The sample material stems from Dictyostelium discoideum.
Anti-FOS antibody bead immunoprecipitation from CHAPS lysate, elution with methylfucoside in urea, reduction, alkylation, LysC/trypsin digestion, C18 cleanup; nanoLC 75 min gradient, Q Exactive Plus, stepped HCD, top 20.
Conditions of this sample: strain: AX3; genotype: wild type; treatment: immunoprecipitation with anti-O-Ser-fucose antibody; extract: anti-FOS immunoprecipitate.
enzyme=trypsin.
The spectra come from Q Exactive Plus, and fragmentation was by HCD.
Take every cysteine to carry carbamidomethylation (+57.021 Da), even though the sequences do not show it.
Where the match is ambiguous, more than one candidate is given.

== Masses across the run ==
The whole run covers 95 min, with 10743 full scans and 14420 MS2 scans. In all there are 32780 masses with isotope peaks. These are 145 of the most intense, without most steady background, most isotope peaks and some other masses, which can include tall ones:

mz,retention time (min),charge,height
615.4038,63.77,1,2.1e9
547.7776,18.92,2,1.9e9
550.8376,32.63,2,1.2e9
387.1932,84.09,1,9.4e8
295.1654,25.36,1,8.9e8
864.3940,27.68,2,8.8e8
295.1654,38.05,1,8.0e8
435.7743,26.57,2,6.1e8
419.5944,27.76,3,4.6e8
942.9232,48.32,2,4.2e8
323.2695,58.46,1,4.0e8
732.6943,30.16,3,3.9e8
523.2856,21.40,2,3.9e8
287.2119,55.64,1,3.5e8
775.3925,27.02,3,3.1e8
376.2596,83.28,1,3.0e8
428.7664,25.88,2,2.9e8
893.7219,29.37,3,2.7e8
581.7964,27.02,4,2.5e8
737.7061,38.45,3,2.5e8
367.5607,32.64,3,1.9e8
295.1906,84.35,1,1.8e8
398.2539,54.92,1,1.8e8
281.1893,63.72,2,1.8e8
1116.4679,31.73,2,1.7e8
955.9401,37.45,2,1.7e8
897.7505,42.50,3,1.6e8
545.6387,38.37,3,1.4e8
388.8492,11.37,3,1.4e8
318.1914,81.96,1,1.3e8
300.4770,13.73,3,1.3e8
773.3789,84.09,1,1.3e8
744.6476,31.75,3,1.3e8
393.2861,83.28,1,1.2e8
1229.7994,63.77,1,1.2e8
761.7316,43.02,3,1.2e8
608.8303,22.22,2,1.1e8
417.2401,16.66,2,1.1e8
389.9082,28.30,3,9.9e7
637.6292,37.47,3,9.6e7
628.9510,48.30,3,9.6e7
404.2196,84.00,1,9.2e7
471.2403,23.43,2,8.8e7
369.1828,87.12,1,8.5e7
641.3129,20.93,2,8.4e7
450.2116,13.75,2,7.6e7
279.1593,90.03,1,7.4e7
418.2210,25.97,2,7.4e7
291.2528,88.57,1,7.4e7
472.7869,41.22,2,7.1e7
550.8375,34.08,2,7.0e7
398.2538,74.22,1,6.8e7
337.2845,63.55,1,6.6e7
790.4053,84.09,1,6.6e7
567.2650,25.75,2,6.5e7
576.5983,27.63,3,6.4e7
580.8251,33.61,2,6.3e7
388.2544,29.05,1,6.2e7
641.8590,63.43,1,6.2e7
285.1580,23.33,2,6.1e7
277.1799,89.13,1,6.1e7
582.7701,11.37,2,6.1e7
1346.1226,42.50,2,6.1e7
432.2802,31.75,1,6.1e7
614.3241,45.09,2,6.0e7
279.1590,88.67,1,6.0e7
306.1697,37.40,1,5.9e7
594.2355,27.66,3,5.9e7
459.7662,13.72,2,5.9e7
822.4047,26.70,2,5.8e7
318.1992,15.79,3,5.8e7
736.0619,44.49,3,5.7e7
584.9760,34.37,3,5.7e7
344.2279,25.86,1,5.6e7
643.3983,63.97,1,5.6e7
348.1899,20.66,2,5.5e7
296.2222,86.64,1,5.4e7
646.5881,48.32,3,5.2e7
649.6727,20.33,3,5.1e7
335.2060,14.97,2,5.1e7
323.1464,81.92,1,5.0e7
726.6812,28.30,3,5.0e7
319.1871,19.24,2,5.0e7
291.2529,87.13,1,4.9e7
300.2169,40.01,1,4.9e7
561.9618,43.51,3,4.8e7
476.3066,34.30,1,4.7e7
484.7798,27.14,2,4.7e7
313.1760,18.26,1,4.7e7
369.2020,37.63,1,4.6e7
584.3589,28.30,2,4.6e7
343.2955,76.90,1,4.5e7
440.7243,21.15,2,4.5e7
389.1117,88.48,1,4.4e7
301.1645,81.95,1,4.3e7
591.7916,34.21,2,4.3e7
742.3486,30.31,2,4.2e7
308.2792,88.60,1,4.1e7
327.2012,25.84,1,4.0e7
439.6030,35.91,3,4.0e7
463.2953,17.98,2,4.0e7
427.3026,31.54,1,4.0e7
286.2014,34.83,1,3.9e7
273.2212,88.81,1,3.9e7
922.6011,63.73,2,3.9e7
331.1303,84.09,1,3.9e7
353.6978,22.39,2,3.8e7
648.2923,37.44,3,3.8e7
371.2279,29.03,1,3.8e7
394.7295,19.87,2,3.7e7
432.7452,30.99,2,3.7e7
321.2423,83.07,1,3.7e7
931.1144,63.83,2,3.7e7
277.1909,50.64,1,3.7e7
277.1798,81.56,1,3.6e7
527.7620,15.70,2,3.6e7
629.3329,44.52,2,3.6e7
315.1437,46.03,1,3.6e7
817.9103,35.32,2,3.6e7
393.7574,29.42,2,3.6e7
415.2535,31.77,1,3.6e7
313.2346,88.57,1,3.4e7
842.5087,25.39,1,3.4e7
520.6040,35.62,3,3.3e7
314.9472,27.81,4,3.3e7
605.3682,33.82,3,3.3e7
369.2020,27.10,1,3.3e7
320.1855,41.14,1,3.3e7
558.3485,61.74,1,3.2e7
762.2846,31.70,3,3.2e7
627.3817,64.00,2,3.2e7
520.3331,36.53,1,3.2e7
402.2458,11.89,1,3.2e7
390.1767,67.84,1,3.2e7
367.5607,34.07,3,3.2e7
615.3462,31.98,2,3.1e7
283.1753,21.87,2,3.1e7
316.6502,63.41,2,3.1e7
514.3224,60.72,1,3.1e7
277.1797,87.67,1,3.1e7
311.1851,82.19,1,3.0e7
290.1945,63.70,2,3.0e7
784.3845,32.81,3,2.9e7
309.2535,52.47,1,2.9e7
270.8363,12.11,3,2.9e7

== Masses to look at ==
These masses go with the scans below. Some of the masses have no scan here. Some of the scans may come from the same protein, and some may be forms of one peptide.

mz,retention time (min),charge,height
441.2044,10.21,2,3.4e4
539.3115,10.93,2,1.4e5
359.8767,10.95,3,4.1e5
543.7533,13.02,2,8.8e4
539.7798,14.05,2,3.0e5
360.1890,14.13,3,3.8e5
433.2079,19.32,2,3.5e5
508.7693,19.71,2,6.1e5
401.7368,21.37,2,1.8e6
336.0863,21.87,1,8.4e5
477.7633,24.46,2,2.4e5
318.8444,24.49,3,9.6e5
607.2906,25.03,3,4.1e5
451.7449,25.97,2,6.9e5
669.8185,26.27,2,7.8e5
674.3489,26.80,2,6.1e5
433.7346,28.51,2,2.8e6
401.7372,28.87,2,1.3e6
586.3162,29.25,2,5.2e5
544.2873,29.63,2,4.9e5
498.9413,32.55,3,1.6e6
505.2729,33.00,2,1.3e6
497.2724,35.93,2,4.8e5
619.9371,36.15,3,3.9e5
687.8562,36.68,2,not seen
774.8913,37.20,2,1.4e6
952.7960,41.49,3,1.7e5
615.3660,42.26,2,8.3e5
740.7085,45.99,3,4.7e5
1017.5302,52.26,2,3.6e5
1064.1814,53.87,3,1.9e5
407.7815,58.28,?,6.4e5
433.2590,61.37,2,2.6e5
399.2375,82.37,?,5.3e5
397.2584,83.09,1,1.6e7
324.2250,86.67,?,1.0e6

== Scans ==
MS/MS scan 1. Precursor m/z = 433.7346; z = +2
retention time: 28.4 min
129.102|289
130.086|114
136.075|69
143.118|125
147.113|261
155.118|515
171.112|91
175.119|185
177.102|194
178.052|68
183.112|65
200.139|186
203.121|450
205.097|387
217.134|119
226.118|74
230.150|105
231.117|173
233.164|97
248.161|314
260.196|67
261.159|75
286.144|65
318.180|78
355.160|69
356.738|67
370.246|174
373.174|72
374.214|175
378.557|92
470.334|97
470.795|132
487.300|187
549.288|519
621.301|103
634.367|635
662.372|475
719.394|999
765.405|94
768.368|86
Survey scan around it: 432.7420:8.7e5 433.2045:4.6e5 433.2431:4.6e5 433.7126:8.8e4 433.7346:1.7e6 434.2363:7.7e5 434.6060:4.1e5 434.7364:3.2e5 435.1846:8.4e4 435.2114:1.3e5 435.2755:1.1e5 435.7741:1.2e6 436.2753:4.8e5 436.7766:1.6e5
Peak labels: 129.102 [y1-H2O] | 130.086 [y1-NH3] | 143.118 [internal GI-CO] | 147.113 [y1] | 171.112 [internal GI] | 177.102 [a2] | 205.097 [b2] | 230.150 [y2-H2O] | 248.161 [y2] | 318.180 [b3] | 373.174 [internal GIDS] | 549.288 [y5] | 662.372 [y6] | 719.394 [y7]
Likeliest peptide: FGIDSVTK
Certainty: firm
Protein: Large ribosomal subunit protein eL8 (rpl7a, Q54ZD1)

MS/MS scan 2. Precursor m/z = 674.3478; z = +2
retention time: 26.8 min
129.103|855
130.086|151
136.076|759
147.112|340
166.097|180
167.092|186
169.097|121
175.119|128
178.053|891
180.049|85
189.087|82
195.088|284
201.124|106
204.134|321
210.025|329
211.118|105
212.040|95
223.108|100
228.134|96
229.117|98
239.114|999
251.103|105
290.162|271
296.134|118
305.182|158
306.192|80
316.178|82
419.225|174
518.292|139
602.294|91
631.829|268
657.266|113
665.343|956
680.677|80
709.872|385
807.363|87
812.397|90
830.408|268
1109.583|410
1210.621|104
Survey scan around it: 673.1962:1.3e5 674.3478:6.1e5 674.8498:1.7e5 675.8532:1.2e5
Peak labels: 129.103 [y1-H2O] | 130.086 [y1-NH3] | 136.076 [immonium Y] | 147.112 [y1] | 201.124 [internal LS] | 204.134 [y2] | 211.118 [a2] | 223.108 [internal SY-CO] | 229.117 [internal LD] | 239.114 [b2] | 251.103 [internal SY] | 305.182 [y3] | 419.225 [y4] | 518.292 [y5] | 602.294 [b5] | 665.343 [parent-H2O++] | 812.397 [b7-H2O] | 830.408 [b7] | 1109.583 [y10] | 1210.621 [y11]
Likeliest peptide: HTLSYLDVNTGK
Certainty: firm
Protein: Succinate dehydrogenase [ubiquinone] flavoprotein subunit, mitochondrial (sdhA, Q9U3X4)

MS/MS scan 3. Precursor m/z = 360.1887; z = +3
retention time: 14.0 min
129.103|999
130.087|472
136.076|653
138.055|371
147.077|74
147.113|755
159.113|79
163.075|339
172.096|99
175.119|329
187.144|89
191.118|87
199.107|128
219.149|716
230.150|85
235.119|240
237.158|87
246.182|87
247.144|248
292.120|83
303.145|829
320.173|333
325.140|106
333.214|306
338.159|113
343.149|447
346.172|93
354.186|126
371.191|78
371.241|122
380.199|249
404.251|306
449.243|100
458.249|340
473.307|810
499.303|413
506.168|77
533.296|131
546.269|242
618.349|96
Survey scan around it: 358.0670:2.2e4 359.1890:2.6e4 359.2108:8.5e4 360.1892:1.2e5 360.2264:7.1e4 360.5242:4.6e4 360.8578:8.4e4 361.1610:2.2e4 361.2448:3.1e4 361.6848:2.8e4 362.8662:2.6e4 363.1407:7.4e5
Peak labels: 129.103 [y1-H2O] | 130.087 [y1-NH3] | 136.076 [immonium Y] | 147.113 [y1] | 246.182 [y2] | 303.145 [b2-NH3] | 320.173 [b2] | 333.214 [y3] | 338.159 [b5++] | 354.186 [parent-H2O+++] | 371.191 [y7-H2O++] | 380.199 [y7++] | 404.251 [y4] | 449.243 [y8-H2O++] | 458.249 [y8++] | 533.296 [y5] | 546.269 [b4]
Likeliest peptide: YRPEEASVK
Certainty: firm
Protein: Large ribosomal subunit protein eL8 (rpl7a, Q54ZD1)

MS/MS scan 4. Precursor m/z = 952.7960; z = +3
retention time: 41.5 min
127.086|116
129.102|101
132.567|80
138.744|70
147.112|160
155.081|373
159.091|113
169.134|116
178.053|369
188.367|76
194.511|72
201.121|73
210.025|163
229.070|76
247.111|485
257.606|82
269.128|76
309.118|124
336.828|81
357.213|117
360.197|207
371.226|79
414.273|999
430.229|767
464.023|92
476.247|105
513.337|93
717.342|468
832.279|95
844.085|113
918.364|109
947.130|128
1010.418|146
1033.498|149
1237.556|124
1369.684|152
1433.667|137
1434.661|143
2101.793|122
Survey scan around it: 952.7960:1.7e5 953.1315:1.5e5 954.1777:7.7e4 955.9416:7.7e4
Peak labels: 127.086 [a2] | 129.102 [y1-H2O] | 147.112 [y1] | 155.081 [b2] | 159.091 [immonium W] | 269.128 [b3] | 309.118 [b4-NH3] | 414.273 [y4] | 513.337 [y5]
Likeliest peptide: GPNGPPTAVGAQHSQCFAAWYGSVPGLK selected as M+2
Certainty: tentative
Protein: Pyruvate dehydrogenase E1 component subunit beta, mitochondrial (pdhB, Q86HX0), if the peptide is right

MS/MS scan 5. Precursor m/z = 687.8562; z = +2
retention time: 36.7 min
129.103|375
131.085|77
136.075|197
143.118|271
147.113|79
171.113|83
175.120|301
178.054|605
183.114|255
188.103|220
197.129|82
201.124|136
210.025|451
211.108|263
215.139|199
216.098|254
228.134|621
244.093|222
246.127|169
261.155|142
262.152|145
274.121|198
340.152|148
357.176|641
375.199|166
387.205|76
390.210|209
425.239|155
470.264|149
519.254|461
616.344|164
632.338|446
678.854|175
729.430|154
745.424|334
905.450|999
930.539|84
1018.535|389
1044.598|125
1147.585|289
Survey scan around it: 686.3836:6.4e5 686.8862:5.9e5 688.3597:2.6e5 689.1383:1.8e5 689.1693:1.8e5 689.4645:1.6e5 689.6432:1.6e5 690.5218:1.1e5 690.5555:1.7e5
Peak labels: 175.120 [y1] | 188.103 [internal QS-CO] | 211.108 [b2-NH3] | 216.098 [internal QS] | 228.134 [b2] | 244.093 [internal NE] | 246.127 [internal IC-CO] | 262.152 [y2] | 274.121 [internal IC] | 340.152 [b3-NH3] | 357.176 [b3] | 387.205 [internal ICL] | 390.210 [y3] | 470.264 [b4] | 519.254 [y4] | 632.338 [y5] | 678.854 [parent-H2O++] | 745.424 [y6] | 905.450 [y7] | 1018.535 [y8] | 1147.585 [y9]
Likeliest peptide: LNEICLLEQSR
Certainty: firm
Protein: Probable spore coat protein DDB_G0283555 (DDB_G0283555, Q54QX2)

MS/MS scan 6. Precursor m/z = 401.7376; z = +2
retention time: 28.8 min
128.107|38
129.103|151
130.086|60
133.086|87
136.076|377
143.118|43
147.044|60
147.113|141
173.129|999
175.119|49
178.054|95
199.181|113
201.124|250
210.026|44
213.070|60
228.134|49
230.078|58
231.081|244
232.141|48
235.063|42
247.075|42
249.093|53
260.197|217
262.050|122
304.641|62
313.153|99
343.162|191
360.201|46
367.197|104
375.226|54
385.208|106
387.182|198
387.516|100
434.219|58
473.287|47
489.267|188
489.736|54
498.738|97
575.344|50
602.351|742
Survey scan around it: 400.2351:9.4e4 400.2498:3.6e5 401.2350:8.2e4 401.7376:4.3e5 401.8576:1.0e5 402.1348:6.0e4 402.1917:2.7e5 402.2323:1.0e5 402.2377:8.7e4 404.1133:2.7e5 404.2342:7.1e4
Peak labels: 129.103 [y1-H2O] | 130.086 [y1-NH3] | 147.113 [y1] | 173.129 [a2] | 201.124 [b2] | 228.134 [internal IN] | 230.078 [internal ND] | 260.197 [y2] | 343.162 [internal IND] | 375.226 [y3] | 489.267 [y4] | 602.351 [y5]
Likeliest peptide: SLINDLK
Certainty: firm
Protein: Succinate dehydrogenase [ubiquinone] flavoprotein subunit, mitochondrial (sdhA, Q9U3X4) (or a close relative)

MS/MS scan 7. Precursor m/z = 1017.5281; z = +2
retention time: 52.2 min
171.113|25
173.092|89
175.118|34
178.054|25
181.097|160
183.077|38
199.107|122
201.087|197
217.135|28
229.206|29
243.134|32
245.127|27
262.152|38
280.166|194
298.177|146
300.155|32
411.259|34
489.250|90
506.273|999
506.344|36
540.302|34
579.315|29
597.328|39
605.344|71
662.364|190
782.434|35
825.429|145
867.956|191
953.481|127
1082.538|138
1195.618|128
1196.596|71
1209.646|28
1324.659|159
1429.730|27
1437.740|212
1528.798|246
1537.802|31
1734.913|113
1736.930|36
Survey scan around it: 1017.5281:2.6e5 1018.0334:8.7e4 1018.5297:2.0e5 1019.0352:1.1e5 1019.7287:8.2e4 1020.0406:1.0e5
Peak labels: 171.113 [internal AV] | 173.092 [a2] | 175.118 [y1] | 181.097 [internal PT-H2O] | 183.077 [b2-H2O] | 199.107 [internal PT] | 201.087 [b2] | 243.134 [internal LE] | 245.127 [y2-NH3] | 262.152 [y2] | 280.166 [internal VPT-H2O] | 298.177 [internal VPT] | 300.155 [b3] | 411.259 [internal PTVL] | 489.250 [y4-NH3] | 506.273 [y4] | 540.302 [internal PTVLE] | 579.315 [b6-H2O] | 597.328 [b6] | 605.344 [y5] | 662.364 [y6] | 825.429 [y7] | 867.956 [y15++] | 953.481 [y8] | 1082.538 [y9] | 1195.618 [y10] | 1209.646 [b11] | 1324.659 [y11] | 1429.730 [b13] | 1437.740 [y12] | 1528.798 [b14] | 1734.913 [y15]
Likeliest peptide: EAVPTVLELEQYGVPFSR
Certainty: firm
Protein: Succinate dehydrogenase [ubiquinone] flavoprotein subunit, mitochondrial (sdhA, Q9U3X4)

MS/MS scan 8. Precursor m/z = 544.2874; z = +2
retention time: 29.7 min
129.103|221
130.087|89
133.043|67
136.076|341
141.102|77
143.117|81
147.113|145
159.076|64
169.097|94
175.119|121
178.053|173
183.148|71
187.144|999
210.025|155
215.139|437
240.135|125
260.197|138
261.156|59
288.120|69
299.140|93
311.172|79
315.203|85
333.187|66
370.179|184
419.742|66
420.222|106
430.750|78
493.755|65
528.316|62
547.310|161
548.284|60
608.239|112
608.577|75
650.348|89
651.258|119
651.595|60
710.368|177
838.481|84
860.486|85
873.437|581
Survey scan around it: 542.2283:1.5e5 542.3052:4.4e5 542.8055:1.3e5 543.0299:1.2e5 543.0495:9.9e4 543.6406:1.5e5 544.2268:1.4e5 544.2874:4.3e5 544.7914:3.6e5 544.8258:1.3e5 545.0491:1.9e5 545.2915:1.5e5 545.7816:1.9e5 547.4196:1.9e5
Peak labels: 129.103 [y1-H2O] | 130.087 [y1-NH3] | 136.076 [immonium Y] | 147.113 [y1] | 159.076 [internal TG] | 187.144 [a2] | 215.139 [b2] | 260.197 [y2] | 288.120 [internal TGE] | 547.310 [y5] | 710.368 [y6] | 873.437 [y7]
Likeliest peptide: TLYYTGELK
Certainty: firm
Protein: NADH dehydrogenase [ubiquinone] 1 alpha subcomplex subunit 12 (ndufa12, Q54MV7)

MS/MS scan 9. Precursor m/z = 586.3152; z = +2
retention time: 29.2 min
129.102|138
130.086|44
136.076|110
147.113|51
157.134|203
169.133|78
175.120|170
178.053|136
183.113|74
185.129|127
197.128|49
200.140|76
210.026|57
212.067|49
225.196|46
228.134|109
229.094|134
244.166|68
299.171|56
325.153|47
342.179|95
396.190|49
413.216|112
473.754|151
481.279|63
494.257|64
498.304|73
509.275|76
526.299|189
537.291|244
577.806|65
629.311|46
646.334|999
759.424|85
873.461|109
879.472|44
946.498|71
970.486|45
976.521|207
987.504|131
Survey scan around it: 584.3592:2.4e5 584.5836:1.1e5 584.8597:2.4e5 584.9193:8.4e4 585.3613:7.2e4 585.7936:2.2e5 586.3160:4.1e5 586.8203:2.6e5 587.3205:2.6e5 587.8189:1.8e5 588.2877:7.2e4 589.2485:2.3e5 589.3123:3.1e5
Peak labels: 157.134 [a2] | 175.120 [y1] | 185.129 [b2] | 200.140 [internal IN-CO] | 228.134 [internal IN] | 229.094 [internal NN] | 299.171 [b3] | 342.179 [internal INN] | 396.190 [b4-NH3] | 413.216 [b4] | 494.257 [y8++] | 498.304 [a5] | 509.275 [b5-NH3] | 526.299 [b5] | 577.806 [parent-NH3++] | 629.311 [y5-NH3] | 646.334 [y5] | 759.424 [y6] | 873.461 [y7] | 970.486 [y8-NH3] | 987.504 [y8]
Likeliest peptide: AINNLPTCIR
Certainty: firm
Protein: Probable spore coat protein DDB_G0283555 (DDB_G0283555, Q54QX2)

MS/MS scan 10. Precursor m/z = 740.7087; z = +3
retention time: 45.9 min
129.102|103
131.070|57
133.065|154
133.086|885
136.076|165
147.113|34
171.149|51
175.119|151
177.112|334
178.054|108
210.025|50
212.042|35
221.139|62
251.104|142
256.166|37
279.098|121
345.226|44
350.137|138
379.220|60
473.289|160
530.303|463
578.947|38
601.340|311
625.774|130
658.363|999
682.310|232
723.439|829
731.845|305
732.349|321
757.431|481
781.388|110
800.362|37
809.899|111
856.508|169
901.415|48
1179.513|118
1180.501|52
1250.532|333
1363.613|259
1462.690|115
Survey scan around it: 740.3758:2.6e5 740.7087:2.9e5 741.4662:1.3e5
Peak labels: 136.076 [immonium Y] | 175.119 [y1] | 251.104 [a2] | 256.166 [internal VVG] | 279.098 [b2] | 345.226 [y3] | 350.137 [b3] | 379.220 [y9++] | 473.289 [y5] | 530.303 [y6] | 601.340 [y7] | 625.774 [b11++] | 658.363 [y8] | 682.310 [b12++] | 731.845 [b13++] | 732.349 [b13++ isotope] | 757.431 [y9] | 781.388 [b14++] | 800.362 [b7] | 809.899 [b15++] | 856.508 [y10] | 901.415 [b8] | 1179.513 [b10] | 1250.532 [b11] | 1363.613 [b12] | 1462.690 [b13]
Likeliest peptide: DYAVVDHTYDAIVVGAGGAGLR selected as M+1
Certainty: firm
Protein: Succinate dehydrogenase [ubiquinone] flavoprotein subunit, mitochondrial (sdhA, Q9U3X4)

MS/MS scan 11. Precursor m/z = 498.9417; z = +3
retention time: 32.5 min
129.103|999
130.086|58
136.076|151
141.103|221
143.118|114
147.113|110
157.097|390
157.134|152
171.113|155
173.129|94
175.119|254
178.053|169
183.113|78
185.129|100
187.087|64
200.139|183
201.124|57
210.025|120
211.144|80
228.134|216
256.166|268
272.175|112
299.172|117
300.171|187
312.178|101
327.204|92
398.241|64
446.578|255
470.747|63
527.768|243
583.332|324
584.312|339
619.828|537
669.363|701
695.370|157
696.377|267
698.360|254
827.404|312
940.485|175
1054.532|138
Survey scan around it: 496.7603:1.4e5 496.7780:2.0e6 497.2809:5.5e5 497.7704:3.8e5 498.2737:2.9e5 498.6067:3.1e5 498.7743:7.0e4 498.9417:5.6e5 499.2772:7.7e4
Peak labels: 129.103 [a2] | 143.118 [internal VA-CO] | 157.097 [b2] | 157.134 [internal AI-CO] | 171.113 [internal VA] | 175.119 [y1] | 185.129 [internal AI] | 200.139 [internal IN-CO] | 228.134 [internal IN] | 256.166 [b3] | 299.172 [internal AIN] | 312.178 [y2] | 327.204 [b4] | 398.241 [internal VAIN] | 446.578 [y12+++] | 470.747 [y8++] | 527.768 [y9++] | 583.332 [y5] | 584.312 [y10++] | 619.828 [y11++] | 669.363 [y12++] | 698.360 [y6] | 827.404 [y7] | 940.485 [y8] | 1054.532 [y9]
Likeliest peptide: GVVAINLEDGTIHR selected as M+1
Certainty: firm
Protein: Succinate dehydrogenase [ubiquinone] flavoprotein subunit, mitochondrial (sdhA, Q9U3X4)

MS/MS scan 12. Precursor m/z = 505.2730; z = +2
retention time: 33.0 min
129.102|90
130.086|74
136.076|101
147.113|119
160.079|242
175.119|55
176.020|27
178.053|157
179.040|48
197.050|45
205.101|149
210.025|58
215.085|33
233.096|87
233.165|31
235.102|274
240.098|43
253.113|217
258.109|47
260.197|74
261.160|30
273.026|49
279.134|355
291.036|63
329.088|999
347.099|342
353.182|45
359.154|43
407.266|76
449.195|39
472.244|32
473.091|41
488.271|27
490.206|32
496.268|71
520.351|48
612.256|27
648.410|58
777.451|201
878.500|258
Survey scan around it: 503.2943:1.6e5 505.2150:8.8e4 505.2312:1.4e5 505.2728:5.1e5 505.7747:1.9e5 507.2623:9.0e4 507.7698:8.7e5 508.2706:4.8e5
Peak labels: 129.102 [y1-H2O] | 130.086 [y1-NH3] | 147.113 [y1] | 205.101 [a2] | 215.085 [b2-H2O] | 233.096 [b2] | 260.197 [y2] | 359.154 [internal TEQ] | 407.266 [y3] | 472.244 [internal TEQL] | 496.268 [parent-H2O++] | 520.351 [y4] | 648.410 [y5] | 777.451 [y6] | 878.500 [y7]
Likeliest peptide: MTEQLFLK
Certainty: firm
Protein: GrpE protein homolog, mitochondrial (grpE, Q54QF9)

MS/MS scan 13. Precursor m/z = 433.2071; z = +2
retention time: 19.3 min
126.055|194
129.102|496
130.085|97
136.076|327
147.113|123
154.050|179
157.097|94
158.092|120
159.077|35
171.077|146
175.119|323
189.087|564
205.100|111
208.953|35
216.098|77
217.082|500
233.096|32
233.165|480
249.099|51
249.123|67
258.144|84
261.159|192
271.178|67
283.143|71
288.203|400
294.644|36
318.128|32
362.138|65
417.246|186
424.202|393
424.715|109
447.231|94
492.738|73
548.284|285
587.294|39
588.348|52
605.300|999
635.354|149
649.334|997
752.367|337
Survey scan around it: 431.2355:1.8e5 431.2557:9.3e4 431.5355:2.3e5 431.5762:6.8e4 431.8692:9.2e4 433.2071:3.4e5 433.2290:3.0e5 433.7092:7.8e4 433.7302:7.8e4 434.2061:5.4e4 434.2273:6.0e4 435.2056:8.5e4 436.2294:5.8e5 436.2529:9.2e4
Peak labels: 158.092 [y1-NH3] | 175.119 [y1] | 189.087 [a2] | 205.100 [internal TM-CO] | 217.082 [b2] | 233.096 [internal TM] | 271.178 [y2-NH3] | 288.203 [y2] | 318.128 [b3] | 362.138 [internal ETM] | 417.246 [y3] | 424.202 [parent-H2O++] | 548.284 [y4] | 649.334 [y5]
Likeliest peptide: SETMEIR
Certainty: firm
Protein: Succinate dehydrogenase [ubiquinone] flavoprotein subunit, mitochondrial (sdhA, Q9U3X4)

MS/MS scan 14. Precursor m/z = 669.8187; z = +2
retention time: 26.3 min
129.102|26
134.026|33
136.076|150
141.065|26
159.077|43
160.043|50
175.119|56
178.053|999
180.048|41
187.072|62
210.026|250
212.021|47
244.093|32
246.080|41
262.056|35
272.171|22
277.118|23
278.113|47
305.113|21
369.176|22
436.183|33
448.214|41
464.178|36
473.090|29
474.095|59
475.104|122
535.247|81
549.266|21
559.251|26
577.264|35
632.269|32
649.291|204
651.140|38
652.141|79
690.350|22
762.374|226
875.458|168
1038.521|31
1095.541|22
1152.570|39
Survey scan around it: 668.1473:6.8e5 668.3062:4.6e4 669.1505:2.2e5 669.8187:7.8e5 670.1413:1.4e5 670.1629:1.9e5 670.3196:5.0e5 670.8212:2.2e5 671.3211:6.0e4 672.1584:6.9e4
Peak labels: 136.076 [immonium Y] | 159.077 [a2] | 175.119 [y1] | 187.072 [b2] | 244.093 [b3] | 278.113 [internal GGY] | 436.183 [a5] | 448.214 [y4] | 464.178 [b5] | 535.247 [y5] | 549.266 [a6] | 559.251 [b6-H2O] | 577.264 [b6] | 632.269 [y6-NH3] | 649.291 [y6] | 690.350 [b7] | 762.374 [y7] | 875.458 [y8] | 1038.521 [y9] | 1095.541 [y10] | 1152.570 [y11]
Likeliest peptide: GEGGYLLNSSGER
Certainty: firm
Protein: Succinate dehydrogenase [ubiquinone] flavoprotein subunit, mitochondrial (sdhA, Q9U3X4)

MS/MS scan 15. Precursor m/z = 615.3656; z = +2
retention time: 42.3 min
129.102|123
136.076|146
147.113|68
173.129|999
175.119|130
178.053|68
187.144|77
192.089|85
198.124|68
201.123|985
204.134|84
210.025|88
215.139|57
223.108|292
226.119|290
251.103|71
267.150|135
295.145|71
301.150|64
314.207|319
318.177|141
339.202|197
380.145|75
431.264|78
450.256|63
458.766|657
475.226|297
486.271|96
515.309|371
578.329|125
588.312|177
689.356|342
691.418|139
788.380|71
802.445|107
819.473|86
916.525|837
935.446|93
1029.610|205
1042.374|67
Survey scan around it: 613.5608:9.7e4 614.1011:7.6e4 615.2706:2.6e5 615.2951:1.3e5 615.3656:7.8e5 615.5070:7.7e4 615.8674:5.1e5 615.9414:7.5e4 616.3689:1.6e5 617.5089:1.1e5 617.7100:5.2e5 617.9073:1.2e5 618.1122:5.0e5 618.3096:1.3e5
Peak labels: 129.102 [y1-H2O] | 147.113 [y1] | 173.129 [a2] | 198.124 [internal PQ-CO] | 201.123 [b2] | 204.134 [y2] | 226.119 [internal PQ] | 301.150 [y3-NH3] | 314.207 [b3] | 318.177 [y3] | 339.202 [internal LPQ] | 431.264 [y4] | 450.256 [y8-NH3++] | 458.766 [y8++] | 486.271 [internal PQLF] | 515.309 [y9++] | 578.329 [y5] | 691.418 [y6] | 802.445 [y7-NH3] | 819.473 [y7] | 916.525 [y8] | 1029.610 [y9]
Likeliest peptide: TVLPQLFINGK
Certainty: firm
Protein: Thioredoxin domain-containing protein (DDB_G0279011, Q54XE7)

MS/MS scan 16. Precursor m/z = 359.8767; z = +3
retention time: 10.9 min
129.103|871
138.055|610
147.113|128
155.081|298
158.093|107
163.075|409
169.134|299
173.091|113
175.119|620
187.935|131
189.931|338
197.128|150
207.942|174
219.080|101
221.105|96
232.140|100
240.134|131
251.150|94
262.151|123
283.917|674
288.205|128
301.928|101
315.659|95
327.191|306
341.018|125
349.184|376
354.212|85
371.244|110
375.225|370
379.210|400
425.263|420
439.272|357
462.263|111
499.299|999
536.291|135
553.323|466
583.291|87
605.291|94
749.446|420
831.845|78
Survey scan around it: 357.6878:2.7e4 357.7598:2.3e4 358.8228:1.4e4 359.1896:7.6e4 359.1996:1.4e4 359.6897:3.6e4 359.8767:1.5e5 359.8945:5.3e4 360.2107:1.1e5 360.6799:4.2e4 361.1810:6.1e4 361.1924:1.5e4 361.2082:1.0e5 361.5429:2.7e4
Peak labels: 158.093 [y1-NH3] | 173.091 [a2] | 175.119 [y1] | 288.205 [y2] | 327.191 [b6++] | 375.225 [y6++] | 379.210 [internal QHL] | 425.263 [y3] | 439.272 [y7++] | 536.291 [y4-NH3] | 553.323 [y4] | 749.446 [y6]
Likeliest peptide: AEKPVQHLR
Certainty: firm
Protein: Large ribosomal subunit protein eL8 (rpl7a, Q54ZD1)

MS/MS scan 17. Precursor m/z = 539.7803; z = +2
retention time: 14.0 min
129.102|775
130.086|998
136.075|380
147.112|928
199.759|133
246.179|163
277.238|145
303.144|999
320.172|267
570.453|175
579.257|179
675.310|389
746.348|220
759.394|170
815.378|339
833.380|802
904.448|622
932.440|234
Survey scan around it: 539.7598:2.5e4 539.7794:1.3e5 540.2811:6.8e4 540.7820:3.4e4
Same neutral mass as scan 3, at another charge and at about the same time. The peaks in common include scan 3's b2, y1 and y2.
Peak labels: 129.102 [y1-H2O] | 130.086 [y1-NH3] | 136.075 [immonium Y] | 147.112 [y1] | 246.179 [y2] | 303.144 [b2-NH3] | 320.172 [b2] | 675.310 [b5] | 746.348 [b6] | 759.394 [y7] | 815.378 [b7-H2O] | 833.380 [b7] | 904.448 [a8] | 932.440 [b8]
Likeliest peptide: YRPEEASVK
Certainty: firm
Protein: Large ribosomal subunit protein eL8 (rpl7a, Q54ZD1)

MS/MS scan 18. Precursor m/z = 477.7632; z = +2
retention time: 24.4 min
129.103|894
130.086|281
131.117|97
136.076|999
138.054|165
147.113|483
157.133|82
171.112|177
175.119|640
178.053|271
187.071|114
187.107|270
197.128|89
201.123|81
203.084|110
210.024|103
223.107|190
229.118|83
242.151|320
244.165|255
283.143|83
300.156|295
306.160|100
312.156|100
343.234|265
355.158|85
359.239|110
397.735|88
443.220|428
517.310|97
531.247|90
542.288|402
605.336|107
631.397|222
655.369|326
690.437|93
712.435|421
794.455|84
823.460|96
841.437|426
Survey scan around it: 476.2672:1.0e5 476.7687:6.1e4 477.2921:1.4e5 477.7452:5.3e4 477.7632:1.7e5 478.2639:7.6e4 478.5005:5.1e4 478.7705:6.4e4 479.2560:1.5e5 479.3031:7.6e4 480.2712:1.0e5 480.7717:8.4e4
Peak labels: 171.112 [b2] | 175.119 [y1] | 300.156 [b3] | 306.160 [y2] | 443.220 [y3] | 542.288 [y4] | 655.369 [y5] | 841.437 [y7]
Likeliest peptide: LGELVHMR
Certainty: firm
Protein: Large ribosomal subunit protein eL8 (rpl7a, Q54ZD1)

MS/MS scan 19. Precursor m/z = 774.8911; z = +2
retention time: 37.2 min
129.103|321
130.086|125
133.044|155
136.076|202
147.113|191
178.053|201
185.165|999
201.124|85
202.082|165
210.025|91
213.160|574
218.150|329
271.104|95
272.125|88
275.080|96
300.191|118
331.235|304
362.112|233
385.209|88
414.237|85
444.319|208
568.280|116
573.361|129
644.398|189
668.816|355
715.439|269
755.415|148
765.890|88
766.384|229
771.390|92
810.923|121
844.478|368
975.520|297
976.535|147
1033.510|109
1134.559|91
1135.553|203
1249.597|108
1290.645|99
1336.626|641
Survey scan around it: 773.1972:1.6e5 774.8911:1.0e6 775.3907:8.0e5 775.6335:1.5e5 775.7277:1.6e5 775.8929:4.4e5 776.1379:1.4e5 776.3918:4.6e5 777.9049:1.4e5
Peak labels: 129.103 [y1-H2O] | 130.086 [y1-NH3] | 133.044 [immonium C(cam)] | 147.113 [y1] | 185.165 [a2] | 201.124 [y2-NH3] | 202.082 [internal SN] | 213.160 [b2] | 218.150 [y2] | 272.125 [internal EAA] | 275.080 [internal NC] | 300.191 [b3] | 331.235 [y3] | 362.112 [internal SNC] | 385.209 [internal AAEI] | 414.237 [b4] | 444.319 [y4] | 568.280 [y10++] | 573.361 [y5] | 644.398 [y6] | 668.816 [y12++] | 715.439 [y7] | 765.890 [parent-H2O++] | 766.384 [parent-NH3++] | 844.478 [y8] | 975.520 [y9] | 1135.553 [y10] | 1249.597 [y11] | 1336.626 [y12]
Likeliest peptide: IVSNCMEAAEILAK
Certainty: firm
Protein: Pyruvate dehydrogenase E1 component subunit beta, mitochondrial (pdhB, Q86HX0)

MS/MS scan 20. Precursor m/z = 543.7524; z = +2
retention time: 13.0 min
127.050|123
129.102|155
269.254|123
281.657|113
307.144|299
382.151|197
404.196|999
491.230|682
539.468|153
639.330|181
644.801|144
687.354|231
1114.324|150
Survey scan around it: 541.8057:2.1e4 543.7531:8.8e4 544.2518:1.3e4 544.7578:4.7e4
Peak labels: 129.102 [y1-H2O] | 307.144 [y2] | 382.151 [b7-H2O] | 404.196 [y3] | 491.230 [y4] | 687.354 [y6]
Likeliest peptide: GGGGGGGPVSPCK
Certainty: good
Protein: Probable spore coat protein DDB_G0283555 (DDB_G0283555, Q54QX2)

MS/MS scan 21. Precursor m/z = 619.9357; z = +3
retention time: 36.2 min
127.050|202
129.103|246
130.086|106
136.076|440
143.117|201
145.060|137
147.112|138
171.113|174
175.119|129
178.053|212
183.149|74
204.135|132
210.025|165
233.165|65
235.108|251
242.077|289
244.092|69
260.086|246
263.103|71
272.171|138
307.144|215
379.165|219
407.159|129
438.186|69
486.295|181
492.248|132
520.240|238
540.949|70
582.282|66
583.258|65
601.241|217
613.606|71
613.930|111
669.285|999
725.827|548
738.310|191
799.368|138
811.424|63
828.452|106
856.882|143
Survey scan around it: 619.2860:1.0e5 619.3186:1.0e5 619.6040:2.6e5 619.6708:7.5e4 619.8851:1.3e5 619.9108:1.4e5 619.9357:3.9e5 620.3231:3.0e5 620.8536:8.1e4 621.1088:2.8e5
Peak labels: 127.050 [b2-H2O] | 129.103 [y1-H2O] | 130.086 [y1-NH3] | 136.076 [immonium Y] | 143.117 [internal LG-CO] | 145.060 [b2] | 147.112 [y1] | 171.113 [internal LG] | 235.108 [internal DF-CO] | 242.077 [b3-H2O] | 244.092 [internal DQ] | 260.086 [b3] | 263.103 [internal DF] | 307.144 [y2] | 379.165 [a4] | 407.159 [b4] | 438.186 [y3] | 492.248 [a5] | 520.240 [b5] | 583.258 [y9++] | 601.241 [y4] | 613.606 [parent-H2O+++] | 613.930 [parent-NH3+++] | 669.285 [y11++] | 725.827 [y12++] | 738.310 [y5] | 799.368 [y13++] | 856.882 [y14++]
Likeliest peptide: GSDFLGDQDAIHYMCK selected as M+1
Certainty: firm
Protein: Succinate dehydrogenase [ubiquinone] flavoprotein subunit, mitochondrial (sdhA, Q9U3X4)

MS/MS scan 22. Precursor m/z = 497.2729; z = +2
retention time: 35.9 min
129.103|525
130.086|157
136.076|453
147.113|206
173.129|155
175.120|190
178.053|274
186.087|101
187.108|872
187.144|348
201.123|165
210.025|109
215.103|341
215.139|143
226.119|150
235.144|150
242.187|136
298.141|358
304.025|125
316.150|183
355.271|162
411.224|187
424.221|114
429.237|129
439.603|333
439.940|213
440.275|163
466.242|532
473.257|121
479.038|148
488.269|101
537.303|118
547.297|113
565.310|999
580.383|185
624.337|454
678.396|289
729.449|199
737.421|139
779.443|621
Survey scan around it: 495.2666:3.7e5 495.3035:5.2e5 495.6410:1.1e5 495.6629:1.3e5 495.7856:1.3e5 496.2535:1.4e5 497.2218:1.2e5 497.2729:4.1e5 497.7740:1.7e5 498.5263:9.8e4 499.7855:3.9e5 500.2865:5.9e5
Peak labels: 173.129 [internal VT-CO] | 175.120 [y1] | 187.108 [a2] | 187.144 [internal TI-CO] | 201.123 [internal VT] | 215.103 [b2] | 215.139 [internal TI] | 298.141 [b3-H2O] | 316.150 [b3] | 411.224 [b4-H2O] | 429.237 [b4] | 466.242 [y4] | 488.269 [parent-H2O++] | 547.297 [y5-H2O] | 565.310 [y5] | 678.396 [y6] | 779.443 [y7]
Likeliest peptide: DVTIVGFSR
Certainty: firm
Protein: Pyruvate dehydrogenase E1 component subunit beta, mitochondrial (pdhB, Q86HX0)

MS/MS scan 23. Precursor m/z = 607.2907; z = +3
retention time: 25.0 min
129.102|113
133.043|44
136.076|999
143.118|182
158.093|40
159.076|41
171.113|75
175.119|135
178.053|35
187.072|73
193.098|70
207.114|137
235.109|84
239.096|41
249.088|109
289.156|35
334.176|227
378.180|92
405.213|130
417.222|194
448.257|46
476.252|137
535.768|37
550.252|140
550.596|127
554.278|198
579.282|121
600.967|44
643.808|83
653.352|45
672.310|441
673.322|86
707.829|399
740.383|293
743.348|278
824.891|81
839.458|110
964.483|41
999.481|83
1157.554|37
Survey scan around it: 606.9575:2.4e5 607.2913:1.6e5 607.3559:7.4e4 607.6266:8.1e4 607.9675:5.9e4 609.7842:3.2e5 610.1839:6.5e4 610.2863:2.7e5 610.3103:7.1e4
Peak labels: 133.043 [immonium C(cam)] | 136.076 [immonium Y] | 143.118 [a2] | 158.093 [y1-NH3] | 159.076 [internal SA] | 171.113 [b2] | 175.119 [y1] | 187.072 [internal GE] | 207.114 [internal YA-CO] | 235.109 [internal YA] | 334.176 [b3] | 405.213 [b4] | 417.222 [y4] | 448.257 [a5] | 476.252 [b5] | 535.768 [y10++] | 554.278 [y5] | 579.282 [y11++] | 643.808 [y12++] | 653.352 [y6] | 672.310 [y13++] | 707.829 [y14++] | 740.383 [y7] | 743.348 [y15++] | 824.891 [y16++] | 839.458 [y8] | 999.481 [y9] | 1157.554 [y11]
Likeliest peptide: GLYAAGESACVSVHGANR selected as M+1
Certainty: firm
Protein: Succinate dehydrogenase [ubiquinone] flavoprotein subunit, mitochondrial (sdhA, Q9U3X4)

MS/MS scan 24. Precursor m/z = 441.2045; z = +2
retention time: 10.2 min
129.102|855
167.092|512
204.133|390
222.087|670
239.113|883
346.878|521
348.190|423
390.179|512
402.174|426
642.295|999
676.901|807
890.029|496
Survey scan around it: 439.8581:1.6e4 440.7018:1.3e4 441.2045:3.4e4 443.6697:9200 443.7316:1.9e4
Peak labels: 129.102 [y1-H2O] | 204.133 [y2] | 239.113 [b2] | 348.190 [y4] | 390.179 [y7++] | 402.174 [b3] | 642.295 [y6]
Likeliest peptide: THYMSGGK selected as M+1
Certainty: firm
Protein: Pyruvate dehydrogenase E1 component subunit beta, mitochondrial (pdhB, Q86HX0)

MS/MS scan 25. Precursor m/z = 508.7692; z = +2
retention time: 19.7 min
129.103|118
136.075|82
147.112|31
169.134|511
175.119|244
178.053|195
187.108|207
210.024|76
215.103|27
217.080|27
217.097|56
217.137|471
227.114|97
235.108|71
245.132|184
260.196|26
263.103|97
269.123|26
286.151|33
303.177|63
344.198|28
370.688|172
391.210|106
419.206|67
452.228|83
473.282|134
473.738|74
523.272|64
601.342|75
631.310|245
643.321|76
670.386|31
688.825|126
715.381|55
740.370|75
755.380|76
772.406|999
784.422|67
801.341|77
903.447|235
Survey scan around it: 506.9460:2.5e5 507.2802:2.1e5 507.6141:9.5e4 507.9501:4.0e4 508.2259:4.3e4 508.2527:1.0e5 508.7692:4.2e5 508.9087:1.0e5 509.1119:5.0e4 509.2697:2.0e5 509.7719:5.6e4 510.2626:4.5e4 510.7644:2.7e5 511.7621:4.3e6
Peak labels: 175.119 [y1] | 217.137 [a2] | 245.132 [b2] | 286.151 [y2-NH3] | 303.177 [y2] | 452.228 [y8++] | 473.282 [y4] | 601.342 [y5] | 715.381 [y6] | 755.380 [y7-NH3] | 772.406 [y7] | 903.447 [y8]
Likeliest peptide: IMGNQGLQR
Certainty: firm
Protein: GrpE protein homolog, mitochondrial (grpE, Q54QF9)

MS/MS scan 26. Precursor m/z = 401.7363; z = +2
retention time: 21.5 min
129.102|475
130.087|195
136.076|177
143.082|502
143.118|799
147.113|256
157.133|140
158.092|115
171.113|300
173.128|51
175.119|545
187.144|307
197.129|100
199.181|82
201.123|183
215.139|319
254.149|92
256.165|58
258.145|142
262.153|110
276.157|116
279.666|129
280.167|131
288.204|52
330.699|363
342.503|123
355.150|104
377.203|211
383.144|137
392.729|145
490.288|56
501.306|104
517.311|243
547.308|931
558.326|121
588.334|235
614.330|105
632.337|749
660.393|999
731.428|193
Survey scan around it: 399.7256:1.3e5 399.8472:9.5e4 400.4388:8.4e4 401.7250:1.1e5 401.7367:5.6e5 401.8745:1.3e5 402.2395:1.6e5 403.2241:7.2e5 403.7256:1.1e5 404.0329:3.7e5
Peak labels: 129.102 [y1-H2O] | 130.087 [y1-NH3] | 143.082 [b2] | 143.118 [internal LG-CO] | 147.113 [y1] | 171.113 [internal LG] | 187.144 [internal LT-CO] | 197.129 [internal LT-H2O] | 215.139 [internal LT] | 256.165 [b3] | 258.145 [y2-H2O] | 276.157 [y2] | 330.699 [y6++] | 377.203 [y3] | 392.729 [parent-H2O++] | 490.288 [y4] | 547.308 [y5] | 660.393 [y6] | 731.428 [y7]
Likeliest peptide: AALGLTEK
Certainty: firm
Protein: Succinate dehydrogenase [ubiquinone] flavoprotein subunit, mitochondrial (sdhA, Q9U3X4)

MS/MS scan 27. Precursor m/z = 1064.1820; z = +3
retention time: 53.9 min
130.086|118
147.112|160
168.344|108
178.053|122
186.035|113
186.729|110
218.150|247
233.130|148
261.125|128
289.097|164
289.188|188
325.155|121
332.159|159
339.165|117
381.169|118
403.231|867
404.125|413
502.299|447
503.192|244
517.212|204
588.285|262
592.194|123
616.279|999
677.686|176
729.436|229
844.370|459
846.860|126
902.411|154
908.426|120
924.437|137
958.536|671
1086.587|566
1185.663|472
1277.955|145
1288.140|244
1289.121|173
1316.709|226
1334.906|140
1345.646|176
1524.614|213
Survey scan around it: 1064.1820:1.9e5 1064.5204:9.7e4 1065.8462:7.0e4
Peak labels: 130.086 [y1-NH3] | 147.112 [y1] | 218.150 [y2] | 233.130 [internal PY-CO] | 261.125 [internal PY] | 289.097 [internal CGA] | 289.188 [y3] | 332.159 [internal PYA] | 403.231 [y4] | 404.125 [internal CGAD] | 502.299 [y5] | 517.212 [b5] | 588.285 [a6] | 616.279 [b6] | 729.436 [y7] | 844.370 [b8] | 958.536 [y9] | 1086.587 [y10] | 1185.663 [y11] | 1288.140 [y24++] | 1316.709 [y12]
Likeliest peptide: ICGADVPMPYASNLENAAMVQTQNIVNAAK
Certainty: good
Protein: Pyruvate dehydrogenase E1 component subunit beta, mitochondrial (pdhB, Q86HX0)

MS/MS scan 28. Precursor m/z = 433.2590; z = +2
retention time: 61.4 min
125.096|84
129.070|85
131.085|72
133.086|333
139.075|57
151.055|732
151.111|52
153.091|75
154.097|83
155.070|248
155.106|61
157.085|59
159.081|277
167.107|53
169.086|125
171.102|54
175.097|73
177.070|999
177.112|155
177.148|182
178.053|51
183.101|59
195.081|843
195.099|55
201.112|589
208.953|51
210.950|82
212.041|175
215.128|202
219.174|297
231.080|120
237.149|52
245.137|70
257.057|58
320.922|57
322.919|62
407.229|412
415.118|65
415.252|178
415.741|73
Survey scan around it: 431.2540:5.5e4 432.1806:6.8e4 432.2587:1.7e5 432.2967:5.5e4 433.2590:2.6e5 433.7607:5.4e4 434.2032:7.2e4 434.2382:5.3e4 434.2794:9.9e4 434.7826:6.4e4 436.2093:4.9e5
Peak labels: nothing assigned
Likeliest peptide: none found

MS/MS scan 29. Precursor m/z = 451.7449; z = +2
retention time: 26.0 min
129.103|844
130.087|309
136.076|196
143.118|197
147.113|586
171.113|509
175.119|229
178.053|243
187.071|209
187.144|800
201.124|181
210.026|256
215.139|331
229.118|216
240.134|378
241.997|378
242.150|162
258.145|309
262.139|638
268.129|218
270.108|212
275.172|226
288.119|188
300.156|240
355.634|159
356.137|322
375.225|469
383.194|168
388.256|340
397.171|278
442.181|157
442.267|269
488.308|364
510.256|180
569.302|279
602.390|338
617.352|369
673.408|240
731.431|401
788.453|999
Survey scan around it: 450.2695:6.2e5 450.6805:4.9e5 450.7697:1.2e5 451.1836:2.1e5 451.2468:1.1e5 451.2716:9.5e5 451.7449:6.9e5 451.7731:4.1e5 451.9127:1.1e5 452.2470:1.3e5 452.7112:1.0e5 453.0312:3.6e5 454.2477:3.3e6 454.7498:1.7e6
Peak labels: 129.103 [y1-H2O] | 130.087 [y1-NH3] | 147.113 [y1] | 187.071 [b2] | 258.145 [a3] | 262.139 [y2] | 268.129 [b3-H2O] | 375.225 [y3] | 397.171 [b4-H2O] | 488.308 [y4] | 510.256 [b5-H2O] | 617.352 [y5]
Likeliest peptide: EGVELIDK
Certainty: firm
Protein: Succinate dehydrogenase [ubiquinone] flavoprotein subunit, mitochondrial (sdhA, Q9U3X4)
Further peaks fit a co-eluting peptide: LGETILQK/2 at m/z 451.27, with 171.113 [b2] | 275.172 [y2] | 300.156 [b3] | 388.256 [y3] | 602.390 [y5] | 731.431 [y6] | 788.453 [y7]

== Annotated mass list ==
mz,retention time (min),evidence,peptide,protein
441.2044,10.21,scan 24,THYMSGGK selected as M+1,pdhB
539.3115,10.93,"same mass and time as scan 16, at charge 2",AEKPVQHLR,rpl7a
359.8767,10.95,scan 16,AEKPVQHLR,rpl7a
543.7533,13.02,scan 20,GGGGGGGPVSPCK,DDB_G0283555
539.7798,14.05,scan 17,YRPEEASVK,rpl7a
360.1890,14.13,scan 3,YRPEEASVK,rpl7a
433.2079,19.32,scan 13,SETMEIR,sdhA
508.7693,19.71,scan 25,IMGNQGLQR,grpE
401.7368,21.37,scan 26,AALGLTEK,sdhA
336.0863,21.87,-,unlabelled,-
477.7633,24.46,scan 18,LGELVHMR,rpl7a
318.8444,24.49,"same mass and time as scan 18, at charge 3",LGELVHMR,rpl7a
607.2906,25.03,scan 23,GLYAAGESACVSVHGANR selected as M+1,sdhA
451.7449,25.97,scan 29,EGVELIDK,sdhA
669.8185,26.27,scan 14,GEGGYLLNSSGER,sdhA
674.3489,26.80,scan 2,HTLSYLDVNTGK,sdhA
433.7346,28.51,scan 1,FGIDSVTK,rpl7a
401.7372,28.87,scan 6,SLINDLK,sdhA (or a close relative)
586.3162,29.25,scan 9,AINNLPTCIR,DDB_G0283555
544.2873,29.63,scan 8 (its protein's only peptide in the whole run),TLYYTGELK,ndufa12 (rests on one peptide)
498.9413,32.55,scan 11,GVVAINLEDGTIHR selected as M+1,sdhA
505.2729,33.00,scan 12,MTEQLFLK,grpE
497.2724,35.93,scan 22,DVTIVGFSR,pdhB
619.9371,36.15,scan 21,GSDFLGDQDAIHYMCK selected as M+1,sdhA
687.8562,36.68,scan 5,LNEICLLEQSR,DDB_G0283555
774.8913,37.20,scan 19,IVSNCMEAAEILAK,pdhB
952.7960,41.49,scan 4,GPNGPPTAVGAQHSQCFAAWYGSVPGLK selected as M+2 (uncertain),"pdhB, if the peptide is right"
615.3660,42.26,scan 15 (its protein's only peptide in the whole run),TVLPQLFINGK,Thioredoxin domain-containing protein (Q54XE7) (rests on one peptide)
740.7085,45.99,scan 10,DYAVVDHTYDAIVVGAGGAGLR selected as M+1,sdhA
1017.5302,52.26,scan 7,EAVPTVLELEQYGVPFSR,sdhA
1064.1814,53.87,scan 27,ICGADVPMPYASNLENAAMVQTQNIVNAAK,pdhB
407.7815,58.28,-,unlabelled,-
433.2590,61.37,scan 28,unlabelled,-
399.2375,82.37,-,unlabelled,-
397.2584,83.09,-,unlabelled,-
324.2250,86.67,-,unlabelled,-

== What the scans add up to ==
- Scans 1, 3, 16, 17 and 18: 4 peptides of Large ribosomal subunit protein eL8 (rpl7a, Q54ZD1). These scans cover residues 117-125, 148-164 and 209-216 of its 285 residues.
- Scans 2, 6, 7, 10, 11, 13, 14, 21, 23, 26 and 29: 11 peptides of Succinate dehydrogenase [ubiquinone] flavoprotein subunit, mitochondrial (sdhA, Q9U3X4). These scans cover residues 32-61, 107-140, 211-224, 291-303, 324-330, 412-429, 512-519, 523-529 and 587-598 of its 626 residues. 1 of the peptides could also come from a close relative.
- Scans 5, 9 and 20: 3 peptides of Probable spore coat protein DDB_G0283555 (DDB_G0283555, Q54QX2). These scans cover residues 150-162, 301-310 and 421-431 of its 465 residues.
- Scans 12 and 25: 2 peptides of GrpE protein homolog, mitochondrial (grpE, Q54QF9). These scans cover residues 140-156 of its 213 residues.
- Scans 19, 22, 24 and 27: 4 peptides of Pyruvate dehydrogenase E1 component subunit beta, mitochondrial (pdhB, Q86HX0). These scans cover residues 126-133, 232-254 and 320-349 of its 356 residues. Scan 4 may belong here too.